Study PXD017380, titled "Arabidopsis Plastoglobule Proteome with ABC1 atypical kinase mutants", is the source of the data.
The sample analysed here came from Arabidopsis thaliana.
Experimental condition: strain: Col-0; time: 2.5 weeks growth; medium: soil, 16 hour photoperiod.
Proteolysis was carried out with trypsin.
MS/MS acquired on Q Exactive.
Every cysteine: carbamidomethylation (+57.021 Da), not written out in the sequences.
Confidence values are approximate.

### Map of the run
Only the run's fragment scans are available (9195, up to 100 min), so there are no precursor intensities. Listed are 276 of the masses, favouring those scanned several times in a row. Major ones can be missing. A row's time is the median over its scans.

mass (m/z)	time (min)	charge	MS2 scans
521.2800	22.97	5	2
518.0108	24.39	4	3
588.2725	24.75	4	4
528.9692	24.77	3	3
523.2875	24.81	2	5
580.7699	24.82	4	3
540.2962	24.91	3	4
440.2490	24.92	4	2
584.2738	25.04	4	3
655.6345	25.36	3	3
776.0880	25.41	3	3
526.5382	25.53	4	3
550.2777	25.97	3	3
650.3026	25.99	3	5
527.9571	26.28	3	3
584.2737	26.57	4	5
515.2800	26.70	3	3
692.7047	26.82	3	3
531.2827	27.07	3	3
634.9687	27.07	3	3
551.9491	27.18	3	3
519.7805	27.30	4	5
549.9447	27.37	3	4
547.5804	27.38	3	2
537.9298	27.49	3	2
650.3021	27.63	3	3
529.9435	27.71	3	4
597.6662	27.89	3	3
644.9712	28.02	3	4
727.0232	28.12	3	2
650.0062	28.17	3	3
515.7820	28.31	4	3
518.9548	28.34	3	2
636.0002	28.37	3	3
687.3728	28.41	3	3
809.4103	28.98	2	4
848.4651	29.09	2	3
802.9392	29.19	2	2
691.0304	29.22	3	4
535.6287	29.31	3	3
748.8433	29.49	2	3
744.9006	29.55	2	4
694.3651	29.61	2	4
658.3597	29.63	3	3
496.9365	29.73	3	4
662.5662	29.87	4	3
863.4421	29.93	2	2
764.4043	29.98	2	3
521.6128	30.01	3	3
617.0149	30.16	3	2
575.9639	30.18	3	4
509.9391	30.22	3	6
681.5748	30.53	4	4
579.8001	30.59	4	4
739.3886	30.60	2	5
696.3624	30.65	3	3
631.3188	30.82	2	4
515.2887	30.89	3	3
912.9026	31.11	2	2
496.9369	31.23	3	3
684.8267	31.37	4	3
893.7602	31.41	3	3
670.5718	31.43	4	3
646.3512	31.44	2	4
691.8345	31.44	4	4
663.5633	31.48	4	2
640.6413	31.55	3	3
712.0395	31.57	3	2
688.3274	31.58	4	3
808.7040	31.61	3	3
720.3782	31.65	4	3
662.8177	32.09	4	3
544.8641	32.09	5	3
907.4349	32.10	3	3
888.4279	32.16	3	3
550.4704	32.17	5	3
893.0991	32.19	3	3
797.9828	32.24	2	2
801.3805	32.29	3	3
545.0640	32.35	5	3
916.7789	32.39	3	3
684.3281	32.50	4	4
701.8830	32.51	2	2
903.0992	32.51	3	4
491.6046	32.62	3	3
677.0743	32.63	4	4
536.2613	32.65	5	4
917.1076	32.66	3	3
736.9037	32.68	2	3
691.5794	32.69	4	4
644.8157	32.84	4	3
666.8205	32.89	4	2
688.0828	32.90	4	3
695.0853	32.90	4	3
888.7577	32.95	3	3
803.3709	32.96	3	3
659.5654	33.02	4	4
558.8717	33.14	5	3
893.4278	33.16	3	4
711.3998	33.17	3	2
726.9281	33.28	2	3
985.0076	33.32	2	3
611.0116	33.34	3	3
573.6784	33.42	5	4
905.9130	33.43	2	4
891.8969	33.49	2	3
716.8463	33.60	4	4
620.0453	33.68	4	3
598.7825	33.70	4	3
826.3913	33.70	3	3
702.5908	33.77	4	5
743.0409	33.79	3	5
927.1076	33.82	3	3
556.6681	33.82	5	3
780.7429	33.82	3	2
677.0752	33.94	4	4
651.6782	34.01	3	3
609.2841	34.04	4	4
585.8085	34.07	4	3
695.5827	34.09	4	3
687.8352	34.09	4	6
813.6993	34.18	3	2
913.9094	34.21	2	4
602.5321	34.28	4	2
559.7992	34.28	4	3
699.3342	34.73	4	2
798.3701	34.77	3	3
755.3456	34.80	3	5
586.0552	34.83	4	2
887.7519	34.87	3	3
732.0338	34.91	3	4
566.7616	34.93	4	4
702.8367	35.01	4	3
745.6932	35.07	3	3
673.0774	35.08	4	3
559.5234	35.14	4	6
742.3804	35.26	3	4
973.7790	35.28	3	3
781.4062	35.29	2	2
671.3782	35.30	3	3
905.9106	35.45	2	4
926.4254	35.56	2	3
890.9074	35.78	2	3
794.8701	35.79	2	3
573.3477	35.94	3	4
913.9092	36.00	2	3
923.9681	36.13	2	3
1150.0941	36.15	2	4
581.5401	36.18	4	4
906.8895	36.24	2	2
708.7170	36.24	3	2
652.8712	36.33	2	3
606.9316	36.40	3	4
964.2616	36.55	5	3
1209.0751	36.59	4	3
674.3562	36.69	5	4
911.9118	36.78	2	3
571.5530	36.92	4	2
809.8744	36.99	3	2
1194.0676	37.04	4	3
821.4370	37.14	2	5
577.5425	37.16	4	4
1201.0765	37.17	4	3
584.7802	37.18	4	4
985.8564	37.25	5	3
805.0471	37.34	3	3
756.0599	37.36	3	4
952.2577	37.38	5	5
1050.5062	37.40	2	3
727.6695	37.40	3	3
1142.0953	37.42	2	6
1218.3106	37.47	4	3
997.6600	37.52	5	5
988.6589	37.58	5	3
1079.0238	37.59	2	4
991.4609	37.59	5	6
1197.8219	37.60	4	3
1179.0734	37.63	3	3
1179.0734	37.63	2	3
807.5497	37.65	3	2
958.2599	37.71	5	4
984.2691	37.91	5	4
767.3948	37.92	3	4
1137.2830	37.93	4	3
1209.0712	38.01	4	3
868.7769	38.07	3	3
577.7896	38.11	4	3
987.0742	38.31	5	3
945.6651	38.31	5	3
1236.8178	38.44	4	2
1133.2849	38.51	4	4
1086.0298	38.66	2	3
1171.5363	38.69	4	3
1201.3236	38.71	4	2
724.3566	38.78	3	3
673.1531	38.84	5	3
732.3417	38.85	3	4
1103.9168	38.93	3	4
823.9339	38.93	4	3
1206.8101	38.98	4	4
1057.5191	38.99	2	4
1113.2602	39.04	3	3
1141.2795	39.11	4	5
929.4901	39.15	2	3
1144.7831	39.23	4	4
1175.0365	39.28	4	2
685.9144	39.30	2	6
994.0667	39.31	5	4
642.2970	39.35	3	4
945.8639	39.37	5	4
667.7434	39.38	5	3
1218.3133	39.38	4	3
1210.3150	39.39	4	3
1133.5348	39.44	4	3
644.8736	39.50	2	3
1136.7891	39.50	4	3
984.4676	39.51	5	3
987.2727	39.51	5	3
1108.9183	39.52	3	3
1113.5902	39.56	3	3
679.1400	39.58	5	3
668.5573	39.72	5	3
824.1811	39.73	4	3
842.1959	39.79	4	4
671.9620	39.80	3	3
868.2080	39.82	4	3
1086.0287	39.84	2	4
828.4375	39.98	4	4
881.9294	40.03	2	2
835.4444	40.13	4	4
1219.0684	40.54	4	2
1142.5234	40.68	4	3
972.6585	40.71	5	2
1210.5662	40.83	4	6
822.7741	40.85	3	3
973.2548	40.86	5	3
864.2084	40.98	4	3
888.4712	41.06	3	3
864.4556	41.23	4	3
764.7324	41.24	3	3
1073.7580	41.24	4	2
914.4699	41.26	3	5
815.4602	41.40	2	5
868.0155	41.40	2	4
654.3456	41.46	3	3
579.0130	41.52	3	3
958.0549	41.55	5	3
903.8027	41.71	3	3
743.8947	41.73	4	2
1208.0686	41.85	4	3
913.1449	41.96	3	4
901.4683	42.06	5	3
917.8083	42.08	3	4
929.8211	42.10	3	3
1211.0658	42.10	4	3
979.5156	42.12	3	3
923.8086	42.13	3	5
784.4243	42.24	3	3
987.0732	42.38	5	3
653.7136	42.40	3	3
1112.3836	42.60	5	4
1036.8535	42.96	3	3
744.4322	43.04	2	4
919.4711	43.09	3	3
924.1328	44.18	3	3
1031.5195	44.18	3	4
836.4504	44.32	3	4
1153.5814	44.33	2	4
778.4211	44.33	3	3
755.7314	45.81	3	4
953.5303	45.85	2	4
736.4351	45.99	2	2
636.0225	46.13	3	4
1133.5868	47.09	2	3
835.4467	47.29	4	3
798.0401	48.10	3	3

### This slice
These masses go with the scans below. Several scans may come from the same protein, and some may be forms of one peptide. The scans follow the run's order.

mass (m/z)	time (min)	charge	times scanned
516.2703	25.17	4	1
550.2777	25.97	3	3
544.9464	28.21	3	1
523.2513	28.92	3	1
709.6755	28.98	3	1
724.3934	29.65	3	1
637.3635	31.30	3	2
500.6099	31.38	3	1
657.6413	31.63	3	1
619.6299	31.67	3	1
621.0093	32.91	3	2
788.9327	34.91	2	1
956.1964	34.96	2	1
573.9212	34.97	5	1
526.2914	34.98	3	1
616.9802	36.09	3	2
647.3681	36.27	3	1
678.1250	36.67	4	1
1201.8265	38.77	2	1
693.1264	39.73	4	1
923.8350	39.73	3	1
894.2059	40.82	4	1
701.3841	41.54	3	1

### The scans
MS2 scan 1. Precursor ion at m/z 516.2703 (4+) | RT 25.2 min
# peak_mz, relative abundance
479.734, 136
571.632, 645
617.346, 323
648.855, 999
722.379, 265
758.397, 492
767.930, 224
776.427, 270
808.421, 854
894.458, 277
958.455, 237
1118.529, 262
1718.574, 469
Assigned peaks:
958.455  y7
479.734  y7++
648.855  y10++
722.379  y11++
808.421  y13++
571.632  y14+++
894.458  y7-CH4SO
776.427  y13-CH4SO++
Leading candidate: SVYPTAFPLKHQQKDM(+15.99)R (prob. 90%)

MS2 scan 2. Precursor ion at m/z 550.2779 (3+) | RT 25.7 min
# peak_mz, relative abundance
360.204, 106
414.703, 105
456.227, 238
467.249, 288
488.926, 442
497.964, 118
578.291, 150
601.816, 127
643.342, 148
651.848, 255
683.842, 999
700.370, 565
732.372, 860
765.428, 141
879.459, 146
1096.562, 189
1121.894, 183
Assigned peaks:
765.428  y6
879.459  y7
683.842  y11++
456.227  y11+++
732.372  y12++
651.848  y11-CH4SO++
700.370  y12-CH4SO++
Leading candidate: NAPPDFQNTKLM(+15.99)TR (prob. 90%)

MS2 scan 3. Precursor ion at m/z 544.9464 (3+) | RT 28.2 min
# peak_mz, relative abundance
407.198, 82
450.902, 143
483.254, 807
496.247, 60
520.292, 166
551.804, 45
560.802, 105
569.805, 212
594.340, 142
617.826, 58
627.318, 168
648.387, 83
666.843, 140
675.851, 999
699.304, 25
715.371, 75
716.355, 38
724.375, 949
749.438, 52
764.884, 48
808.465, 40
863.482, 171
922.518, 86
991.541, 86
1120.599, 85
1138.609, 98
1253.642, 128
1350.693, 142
Relative to scan 2, the neutral mass is about 15.99 Da lighter. Moved by the same mass, divided by the ion's charge: scan 2's y6 to 749.438, y7 to 863.482, y11++ to 675.851, y11+++ to 450.902, y12++ to 724.375.
Assigned peaks:
520.292  y4
648.387  y5
749.438  y6
863.482  y7
991.541  y8
1138.609  y9
569.805  y9++
1253.642  y10
627.318  y10++
1350.693  y11
675.851  y11++
450.902  y11+++
724.375  y12++
483.254  y12+++
1120.599  y9-H2O
560.802  y9-H2O++
666.843  y11-H2O++
715.371  y12-H2O++
Leading candidate: NAPPDFQNTKLMTR (prob. 99%)

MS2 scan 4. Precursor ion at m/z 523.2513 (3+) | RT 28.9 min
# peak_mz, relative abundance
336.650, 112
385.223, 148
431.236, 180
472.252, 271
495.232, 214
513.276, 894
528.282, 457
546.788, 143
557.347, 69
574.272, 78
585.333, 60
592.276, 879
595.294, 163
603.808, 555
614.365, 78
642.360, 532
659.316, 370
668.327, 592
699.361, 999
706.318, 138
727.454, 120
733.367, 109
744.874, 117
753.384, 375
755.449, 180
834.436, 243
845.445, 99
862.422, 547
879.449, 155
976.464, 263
Assigned peaks:
592.276  y6
706.318  y7
513.276  b4
699.361  b5
862.422  b6
976.464  b7
574.272  y6-H2O
Leading candidate: RLQDWYNPGSM(+15.99)GK (prob. 90%)

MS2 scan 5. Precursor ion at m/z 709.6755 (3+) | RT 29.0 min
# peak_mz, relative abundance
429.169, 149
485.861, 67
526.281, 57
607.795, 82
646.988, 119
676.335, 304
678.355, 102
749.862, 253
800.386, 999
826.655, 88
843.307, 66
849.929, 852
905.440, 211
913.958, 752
Assigned peaks:
607.795  y10++
676.335  y11++
749.862  y12++
800.386  y13++
849.929  y14++
913.958  y15++
429.169  b4
905.440  y15-NH3++
Leading candidate: DGQQVTFHYIGYNESGRR (prob. 90%)

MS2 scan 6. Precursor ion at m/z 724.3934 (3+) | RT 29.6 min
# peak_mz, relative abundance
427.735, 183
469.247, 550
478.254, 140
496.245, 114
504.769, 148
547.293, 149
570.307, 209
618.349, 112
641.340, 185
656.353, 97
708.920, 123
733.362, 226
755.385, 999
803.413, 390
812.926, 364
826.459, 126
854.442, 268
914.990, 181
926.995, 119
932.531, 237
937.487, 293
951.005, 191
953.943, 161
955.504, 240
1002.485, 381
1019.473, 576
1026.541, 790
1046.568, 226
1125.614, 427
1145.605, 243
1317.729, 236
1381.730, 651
Assigned peaks:
932.531  y9
1046.568  y10
1317.729  y13
570.307  b5
641.340  b6
755.385  b7
854.442  b8
427.735  b8++
955.504  b9
478.254  b9++
1026.541  b10
1125.614  b11
1381.730  b14
812.926  b16++
914.990  b18++
937.487  b9-H2O
469.247  b9-H2O++
504.769  b10-H2O++
826.459  a8
Leading candidate: RINGEANVTAVNAAKDFGVPK (prob. 99%)

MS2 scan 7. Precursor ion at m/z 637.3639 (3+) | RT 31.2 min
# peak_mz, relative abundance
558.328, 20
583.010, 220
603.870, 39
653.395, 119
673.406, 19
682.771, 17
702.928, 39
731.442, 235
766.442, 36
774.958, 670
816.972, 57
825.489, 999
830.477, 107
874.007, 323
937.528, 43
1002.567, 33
Assigned peaks:
937.528  y8
653.395  y11++
702.928  y12++
731.442  y13++
774.958  y14++
825.489  y15++
874.007  y16++
583.010  y16+++
766.442  y14-NH3++
816.972  y15-NH3++
Leading candidate: YPTSGVVLRPGFIYGKR (prob. 99%)

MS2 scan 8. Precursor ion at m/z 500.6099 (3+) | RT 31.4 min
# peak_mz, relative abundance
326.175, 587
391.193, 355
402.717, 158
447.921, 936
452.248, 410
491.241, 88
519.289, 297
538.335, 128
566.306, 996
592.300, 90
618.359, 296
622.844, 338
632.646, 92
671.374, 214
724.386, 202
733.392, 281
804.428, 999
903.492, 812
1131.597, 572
Assigned peaks:
391.193  y3
519.289  y4
618.359  y5
733.392  y6
804.428  y7
402.717  y7++
903.492  y8
452.248  y8++
1131.597  y10
566.306  y10++
622.844  y11++
671.374  y12++
447.921  y12+++
Leading candidate: SAPIDIVADVKSER (prob. 99%)

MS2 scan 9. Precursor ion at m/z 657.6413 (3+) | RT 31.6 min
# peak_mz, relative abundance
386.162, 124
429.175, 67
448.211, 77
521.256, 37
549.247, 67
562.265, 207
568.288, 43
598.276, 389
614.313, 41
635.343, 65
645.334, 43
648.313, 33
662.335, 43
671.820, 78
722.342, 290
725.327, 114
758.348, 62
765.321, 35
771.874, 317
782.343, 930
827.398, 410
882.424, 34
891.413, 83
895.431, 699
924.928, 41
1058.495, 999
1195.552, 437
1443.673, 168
Against scan 5, this peptide measures about 156.10 Da lighter. Shared peaks include that scan's b4. Shifted by that mass, divided by the ion's charge: scan 5's y11++ to 598.276 (y10++ here), y12++ to 671.820 (y11++ here), y13++ to 722.342 (y12++ here), y14++ to 771.874 (y13++ here).
Assigned peaks:
448.211  y4
562.265  y5
725.327  y6
782.343  y7
895.431  y8
1058.495  y9
1195.552  y10
598.276  y10++
671.820  y11++
1443.673  y12
722.342  y12++
771.874  y13++
429.175  b4
765.321  y7-NH3
827.398  y14-NH3++
891.413  y15-NH3++
758.348  b7-H2O
549.247  TFHY internal
Leading candidate: DGQQVTFHYIGYNESGR (prob. 99%)

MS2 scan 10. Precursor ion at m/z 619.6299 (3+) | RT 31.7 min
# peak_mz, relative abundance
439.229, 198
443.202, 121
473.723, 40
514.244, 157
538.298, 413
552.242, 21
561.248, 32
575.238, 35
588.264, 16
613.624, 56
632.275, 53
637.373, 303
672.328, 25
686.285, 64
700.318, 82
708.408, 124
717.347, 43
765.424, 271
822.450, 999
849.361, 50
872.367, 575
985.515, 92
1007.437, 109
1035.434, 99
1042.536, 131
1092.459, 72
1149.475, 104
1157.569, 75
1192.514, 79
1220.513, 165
Assigned peaks:
439.229  y3
538.298  y4
637.373  y5
708.408  y6
765.424  y7
822.450  y8
985.515  y9
1042.536  y10
1157.569  y11
672.328  y12++
443.202  b4
514.244  b5
700.318  b6
872.367  b8
1035.434  b9
1092.459  b10
1149.475  b11
575.238  b11++
1220.513  b12
1007.437  a9
1192.514  a12
613.624  parent-H2O+++
Leading candidate: GRNDAWDGYGGAVVYTR (prob. 99%)

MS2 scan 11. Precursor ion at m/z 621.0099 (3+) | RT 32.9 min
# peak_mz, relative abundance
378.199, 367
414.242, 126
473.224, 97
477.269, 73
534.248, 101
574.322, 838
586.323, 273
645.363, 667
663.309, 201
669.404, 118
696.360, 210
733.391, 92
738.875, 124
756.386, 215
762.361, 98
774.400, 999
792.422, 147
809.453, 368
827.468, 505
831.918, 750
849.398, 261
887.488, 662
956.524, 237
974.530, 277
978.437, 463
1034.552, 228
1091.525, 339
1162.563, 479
Assigned peaks:
378.199  y4
477.269  y5
574.322  y6
645.363  y7
774.400  y8
887.488  y9
1034.552  y10
586.323  b5
827.468  b8
414.242  b8++
974.530  b9
756.386  y8-H2O
696.360  b7-H2O
809.453  b8-H2O
956.524  b9-H2O
Leading candidate: QIKDTGALFLEAPVSGSK (prob. 90%)

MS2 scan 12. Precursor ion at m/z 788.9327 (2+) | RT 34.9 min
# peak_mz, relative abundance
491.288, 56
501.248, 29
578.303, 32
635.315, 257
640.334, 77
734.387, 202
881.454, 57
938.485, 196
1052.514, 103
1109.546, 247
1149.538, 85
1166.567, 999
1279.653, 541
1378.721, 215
Assigned peaks:
578.303  y5
635.315  y6
734.387  y7
881.454  y8
938.485  y9
1052.514  y10
1109.546  y11
1166.567  y12
1279.653  y13
640.334  y13++
1378.721  y14
1149.538  y12-NH3
Leading candidate: VVVLGGNGFVGSAICK (prob. 99%)

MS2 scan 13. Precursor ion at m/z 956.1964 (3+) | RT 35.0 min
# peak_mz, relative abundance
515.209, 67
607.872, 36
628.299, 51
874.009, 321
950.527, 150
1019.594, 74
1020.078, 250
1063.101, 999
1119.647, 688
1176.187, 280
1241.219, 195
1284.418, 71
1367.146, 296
Assigned peaks:
874.009  y16++
1019.594  y18++
1063.101  y19++
1119.647  y20++
1176.187  y21++
515.209  b5
628.299  b6
Leading candidate: NAEAELLSKYPTSGVVLRPGFIYGKR at M+1 (prob. 60%) or something else (prob. 40%)

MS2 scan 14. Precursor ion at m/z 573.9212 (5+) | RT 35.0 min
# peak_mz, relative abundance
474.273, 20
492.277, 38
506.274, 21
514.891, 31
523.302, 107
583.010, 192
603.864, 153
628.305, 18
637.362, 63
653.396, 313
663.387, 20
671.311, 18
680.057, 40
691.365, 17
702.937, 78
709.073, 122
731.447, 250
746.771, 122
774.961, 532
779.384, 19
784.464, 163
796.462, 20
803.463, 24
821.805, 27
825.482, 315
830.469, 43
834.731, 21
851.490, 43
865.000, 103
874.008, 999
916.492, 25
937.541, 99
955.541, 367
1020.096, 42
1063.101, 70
Compared with scan 7, the neutral mass is about 955.50 Da heavier. Recurring here: scan 7's y8, y11++, y12++, y13++, y14++, y15++, y16++ and y16+++.
Assigned peaks:
523.302  y4
937.541  y8
603.864  y10++
653.396  y11++
702.937  y12++
731.447  y13++
774.961  y14++
825.482  y15++
874.008  y16++
583.010  y16+++
955.541  y17++
637.362  y17+++
680.057  y18+++
1063.101  y19++
709.073  y19+++
746.771  y20+++
784.464  y21+++
628.305  b6
506.274  y4-NH3
865.000  y16-H2O++
Leading candidate: NAEAELLSKYPTSGVVLRPGFIYGKR (prob. 99%)

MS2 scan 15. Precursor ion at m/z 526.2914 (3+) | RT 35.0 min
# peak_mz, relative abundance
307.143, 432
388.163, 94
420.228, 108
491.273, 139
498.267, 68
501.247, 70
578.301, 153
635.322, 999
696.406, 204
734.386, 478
The same neutral mass as scan 12, at another charge and at about the same time. The peaks in common include that scan's y5, y6 and y7.
Assigned peaks:
307.143  y2
420.228  y3
491.273  y4
578.301  y5
635.322  y6
734.386  y7
696.406  b8
Leading candidate: VVVLGGNGFVGSAICK (prob. 90%)

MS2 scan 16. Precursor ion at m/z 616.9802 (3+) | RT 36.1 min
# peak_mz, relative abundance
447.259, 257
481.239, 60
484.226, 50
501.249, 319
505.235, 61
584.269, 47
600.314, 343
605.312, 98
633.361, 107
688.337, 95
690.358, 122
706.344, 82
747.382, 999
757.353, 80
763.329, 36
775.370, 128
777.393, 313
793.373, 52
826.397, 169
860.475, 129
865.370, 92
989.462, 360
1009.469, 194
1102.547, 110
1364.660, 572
Assigned peaks:
501.249  y3
600.314  y4
747.382  y5
860.475  y6
1364.660  y10
826.397  b7
989.462  b8
1102.547  b9
484.226  y3-NH3
Leading candidate: IENKPEDYIFVYYR (prob. 90%)

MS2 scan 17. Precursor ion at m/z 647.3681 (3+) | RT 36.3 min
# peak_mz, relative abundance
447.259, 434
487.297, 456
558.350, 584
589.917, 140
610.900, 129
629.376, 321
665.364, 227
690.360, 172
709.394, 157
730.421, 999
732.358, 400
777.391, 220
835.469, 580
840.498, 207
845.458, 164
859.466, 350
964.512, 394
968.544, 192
Assigned peaks:
487.297  y5
629.376  y7
730.421  y8
859.466  y9
968.544  b9
709.394  b7-H2O
Leading candidate: EVDGVKVLQLETAAGAAIR (prob. 90%)

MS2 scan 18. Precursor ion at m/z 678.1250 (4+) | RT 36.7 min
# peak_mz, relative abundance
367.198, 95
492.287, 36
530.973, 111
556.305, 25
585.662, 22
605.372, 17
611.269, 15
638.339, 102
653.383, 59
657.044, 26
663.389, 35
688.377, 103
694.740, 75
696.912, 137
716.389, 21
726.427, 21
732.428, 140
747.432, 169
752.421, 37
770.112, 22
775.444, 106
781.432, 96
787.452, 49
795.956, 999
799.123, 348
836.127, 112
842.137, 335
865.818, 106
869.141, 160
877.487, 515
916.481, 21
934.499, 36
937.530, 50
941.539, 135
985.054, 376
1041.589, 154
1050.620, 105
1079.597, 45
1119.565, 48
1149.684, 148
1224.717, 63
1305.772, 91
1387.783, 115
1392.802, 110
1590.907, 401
Against scan 14, the neutral mass is about 156.10 Da lighter. Moved by the same mass, divided by the ion's charge: scan 14's y4 to 367.198 (y3 here), y8 to 781.432 (y7 here), y13++ to 653.383 (y12++ here), y14++ to 696.912 (y13++ here), y15++ to 747.432 (y14++ here).
Assigned peaks:
367.198  y3
781.432  y7
937.530  y8
1050.620  y9
1149.684  y10
1305.772  y12
653.383  y12++
1392.802  y13
696.912  y13++
747.432  y14++
1590.907  y15
795.956  y15++
530.973  y15+++
877.487  y16++
941.539  y17++
985.054  y18++
657.044  y18+++
1041.589  y19++
694.740  y19+++
732.428  y20+++
775.444  y21+++
799.123  y22+++
842.137  y23+++
865.818  y24+++
1119.565  b10
836.127  b23+++
787.452  y15-NH3++
611.269  b6-NH3
492.287  LSKY internal
Leading candidate: NAEAELLSKYPTSGVVLRPGFIYGK (prob. 99%)

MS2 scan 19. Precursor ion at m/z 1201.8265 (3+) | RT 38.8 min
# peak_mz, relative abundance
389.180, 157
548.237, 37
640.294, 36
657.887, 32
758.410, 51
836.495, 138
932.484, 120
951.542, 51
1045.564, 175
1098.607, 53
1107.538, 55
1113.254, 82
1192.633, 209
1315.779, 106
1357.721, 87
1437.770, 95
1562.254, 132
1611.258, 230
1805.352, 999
Assigned peaks: nothing assigned
Leading candidate: unassigned

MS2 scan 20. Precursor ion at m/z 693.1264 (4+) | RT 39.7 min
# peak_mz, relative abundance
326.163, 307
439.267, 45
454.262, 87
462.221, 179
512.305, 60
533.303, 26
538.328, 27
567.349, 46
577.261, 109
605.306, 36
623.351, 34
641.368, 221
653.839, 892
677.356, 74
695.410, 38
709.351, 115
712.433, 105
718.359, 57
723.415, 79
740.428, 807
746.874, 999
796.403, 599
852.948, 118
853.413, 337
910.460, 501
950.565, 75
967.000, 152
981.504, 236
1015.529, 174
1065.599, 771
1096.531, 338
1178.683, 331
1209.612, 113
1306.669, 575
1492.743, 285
Assigned peaks:
577.261  y5
853.413  y7
981.504  y8
1096.531  y9
1209.612  y10
605.306  y10++
1306.669  y11
653.839  y11++
718.359  y12++
1492.743  y13
746.874  y13++
796.403  y14++
852.948  y15++
910.460  y16++
967.000  y17++
1015.529  y18++
677.356  y18+++
641.368  b6
740.428  b7
950.565  b9
1065.599  b10
533.303  b10++
1178.683  b11
709.351  y12-H2O++
623.351  b6-H2O
712.433  a7
538.328  PLDLV internal
567.349  PLDKI internal
Leading candidate: KVNGIEVPLDLVGEPLDKIYDSAER (prob. 99%)

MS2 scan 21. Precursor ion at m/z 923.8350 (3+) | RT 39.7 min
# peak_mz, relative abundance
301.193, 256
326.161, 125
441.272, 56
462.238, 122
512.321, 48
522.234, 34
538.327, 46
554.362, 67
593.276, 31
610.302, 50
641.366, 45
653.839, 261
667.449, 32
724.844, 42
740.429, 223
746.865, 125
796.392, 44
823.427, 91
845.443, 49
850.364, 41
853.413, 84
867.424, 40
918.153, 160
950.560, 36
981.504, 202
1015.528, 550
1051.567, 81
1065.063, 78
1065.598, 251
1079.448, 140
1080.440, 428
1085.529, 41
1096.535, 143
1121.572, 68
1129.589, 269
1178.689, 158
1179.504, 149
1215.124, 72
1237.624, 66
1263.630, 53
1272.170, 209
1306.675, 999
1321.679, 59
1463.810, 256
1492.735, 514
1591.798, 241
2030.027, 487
The same neutral mass as scan 20, in a different charge state and at about the same time. Recurring here: scan 20's y8, y9, y11, y11++, y13, y13++, y14++ and y18++.
Assigned peaks:
462.238  y4
853.413  y7
981.504  y8
1096.535  y9
1306.675  y11
653.839  y11++
1492.735  y13
746.865  y13++
1591.798  y14
796.392  y14++
2030.027  y18
1015.528  y18++
1065.063  y19++
1129.589  y20++
512.321  b5
641.366  b6
740.429  b7
950.560  b9
1065.598  b10
1178.689  b11
1463.810  b14
918.153  parent-NH3+++
441.272  LDLV internal
538.327  PLDLV internal
Leading candidate: KVNGIEVPLDLVGEPLDKIYDSAER (prob. 99%)

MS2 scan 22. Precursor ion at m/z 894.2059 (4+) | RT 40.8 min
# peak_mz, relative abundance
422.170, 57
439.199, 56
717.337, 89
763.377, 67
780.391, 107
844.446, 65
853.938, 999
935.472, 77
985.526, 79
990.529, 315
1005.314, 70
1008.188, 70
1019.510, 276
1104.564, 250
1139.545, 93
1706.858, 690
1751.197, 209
Assigned peaks:
780.391  y7
990.529  y9
1104.564  y10
1706.858  y16
853.938  y16++
935.472  y17++
1019.510  y19++
439.199  b3
1139.545  y22-H2O++
422.170  b3-NH3
Leading candidate: QYFLGLEKGLAGSGNPAYPGGPFFNPLGFGKDEK at M+1 (prob. 60%) or something else (prob. 40%)

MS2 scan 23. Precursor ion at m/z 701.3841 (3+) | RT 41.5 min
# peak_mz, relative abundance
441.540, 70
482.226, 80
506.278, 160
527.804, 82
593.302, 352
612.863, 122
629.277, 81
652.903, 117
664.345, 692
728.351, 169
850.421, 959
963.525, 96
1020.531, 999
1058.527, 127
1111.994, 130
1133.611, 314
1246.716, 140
Assigned peaks:
506.278  y4
593.302  y5
664.345  y6
850.421  y7
1020.531  y9
1133.611  y10
1246.716  y11
629.277  b5
728.351  b6
482.226  b4-H2O
Leading candidate: (+42.01)-AEKEEVKLLGIWASPFSR (prob. 99%)

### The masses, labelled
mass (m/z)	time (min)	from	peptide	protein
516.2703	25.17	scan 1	SVYPTAFPLKHQQKDM(+15.99)R	GLYR2
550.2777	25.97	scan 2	NAPPDFQNTKLM(+15.99)TR	PSBO2
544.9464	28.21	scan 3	NAPPDFQNTKLMTR	PSBO2
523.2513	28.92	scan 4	RLQDWYNPGSM(+15.99)GK	LHCA3
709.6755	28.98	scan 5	DGQQVTFHYIGYNESGRR	FKBP20-2
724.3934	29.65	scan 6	RINGEANVTAVNAAKDFGVPK	At1g32220
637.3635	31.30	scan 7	YPTSGVVLRPGFIYGKR	At1g32220
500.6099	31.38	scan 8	SAPIDIVADVKSER	At1g32220
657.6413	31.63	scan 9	DGQQVTFHYIGYNESGR	FKBP20-2
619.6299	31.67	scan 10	GRNDAWDGYGGAVVYTR	VDE1
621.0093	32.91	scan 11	QIKDTGALFLEAPVSGSK	GLYR2
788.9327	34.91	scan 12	VVVLGGNGFVGSAICK	At1g32220
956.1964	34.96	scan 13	NAEAELLSKYPTSGVVLRPGFIYGKR at M+1 (uncertain)	At1g32220, if the peptide is right
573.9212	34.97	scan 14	NAEAELLSKYPTSGVVLRPGFIYGKR	At1g32220
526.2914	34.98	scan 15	VVVLGGNGFVGSAICK	At1g32220
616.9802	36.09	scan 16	IENKPEDYIFVYYR	VDE1
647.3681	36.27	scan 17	EVDGVKVLQLETAAGAAIR	UGP2 (or a close relative)
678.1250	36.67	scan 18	NAEAELLSKYPTSGVVLRPGFIYGK	At1g32220
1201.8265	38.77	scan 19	unassigned	-
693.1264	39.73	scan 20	KVNGIEVPLDLVGEPLDKIYDSAER	At1g32220
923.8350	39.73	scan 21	KVNGIEVPLDLVGEPLDKIYDSAER	At1g32220
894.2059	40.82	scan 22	QYFLGLEKGLAGSGNPAYPGGPFFNPLGFGKDEK at M+1 (uncertain)	LHCA3, if the peptide is right
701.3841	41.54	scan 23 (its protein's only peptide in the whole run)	(+42.01)-AEKEEVKLLGIWASPFSR	GSTU5 (rests on one peptide)

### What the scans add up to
- Scans 1 and 11: 2 peptides of Glyoxylate/succinic semialdehyde reductase 2, chloroplastic (GLYR2, F4I907). These scans cover residues 173-190 and 291-307 of its 358 residues.
- Scans 5 and 9: 2 peptides of Peptidyl-prolyl cis-trans isomerase FKBP20-2, chloroplastic (FKBP20-2, Q0WRJ7). These scans cover residues 137-154 of its 242 residues.
- Scans 6, 7, 8, 12, 14, 15, 18, 20 and 21: 7 peptides of Uncharacterized protein At1g32220, chloroplastic (At1g32220, Q9FVR6). These scans cover residues 51-80, 145-165 and 191-241 of its 296 residues. Scan 13 may belong here too.
- Scans 10 and 16: 2 peptides of Violaxanthin de-epoxidase, chloroplastic (VDE1, Q39249). These scans cover residues 299-329 of its 462 residues.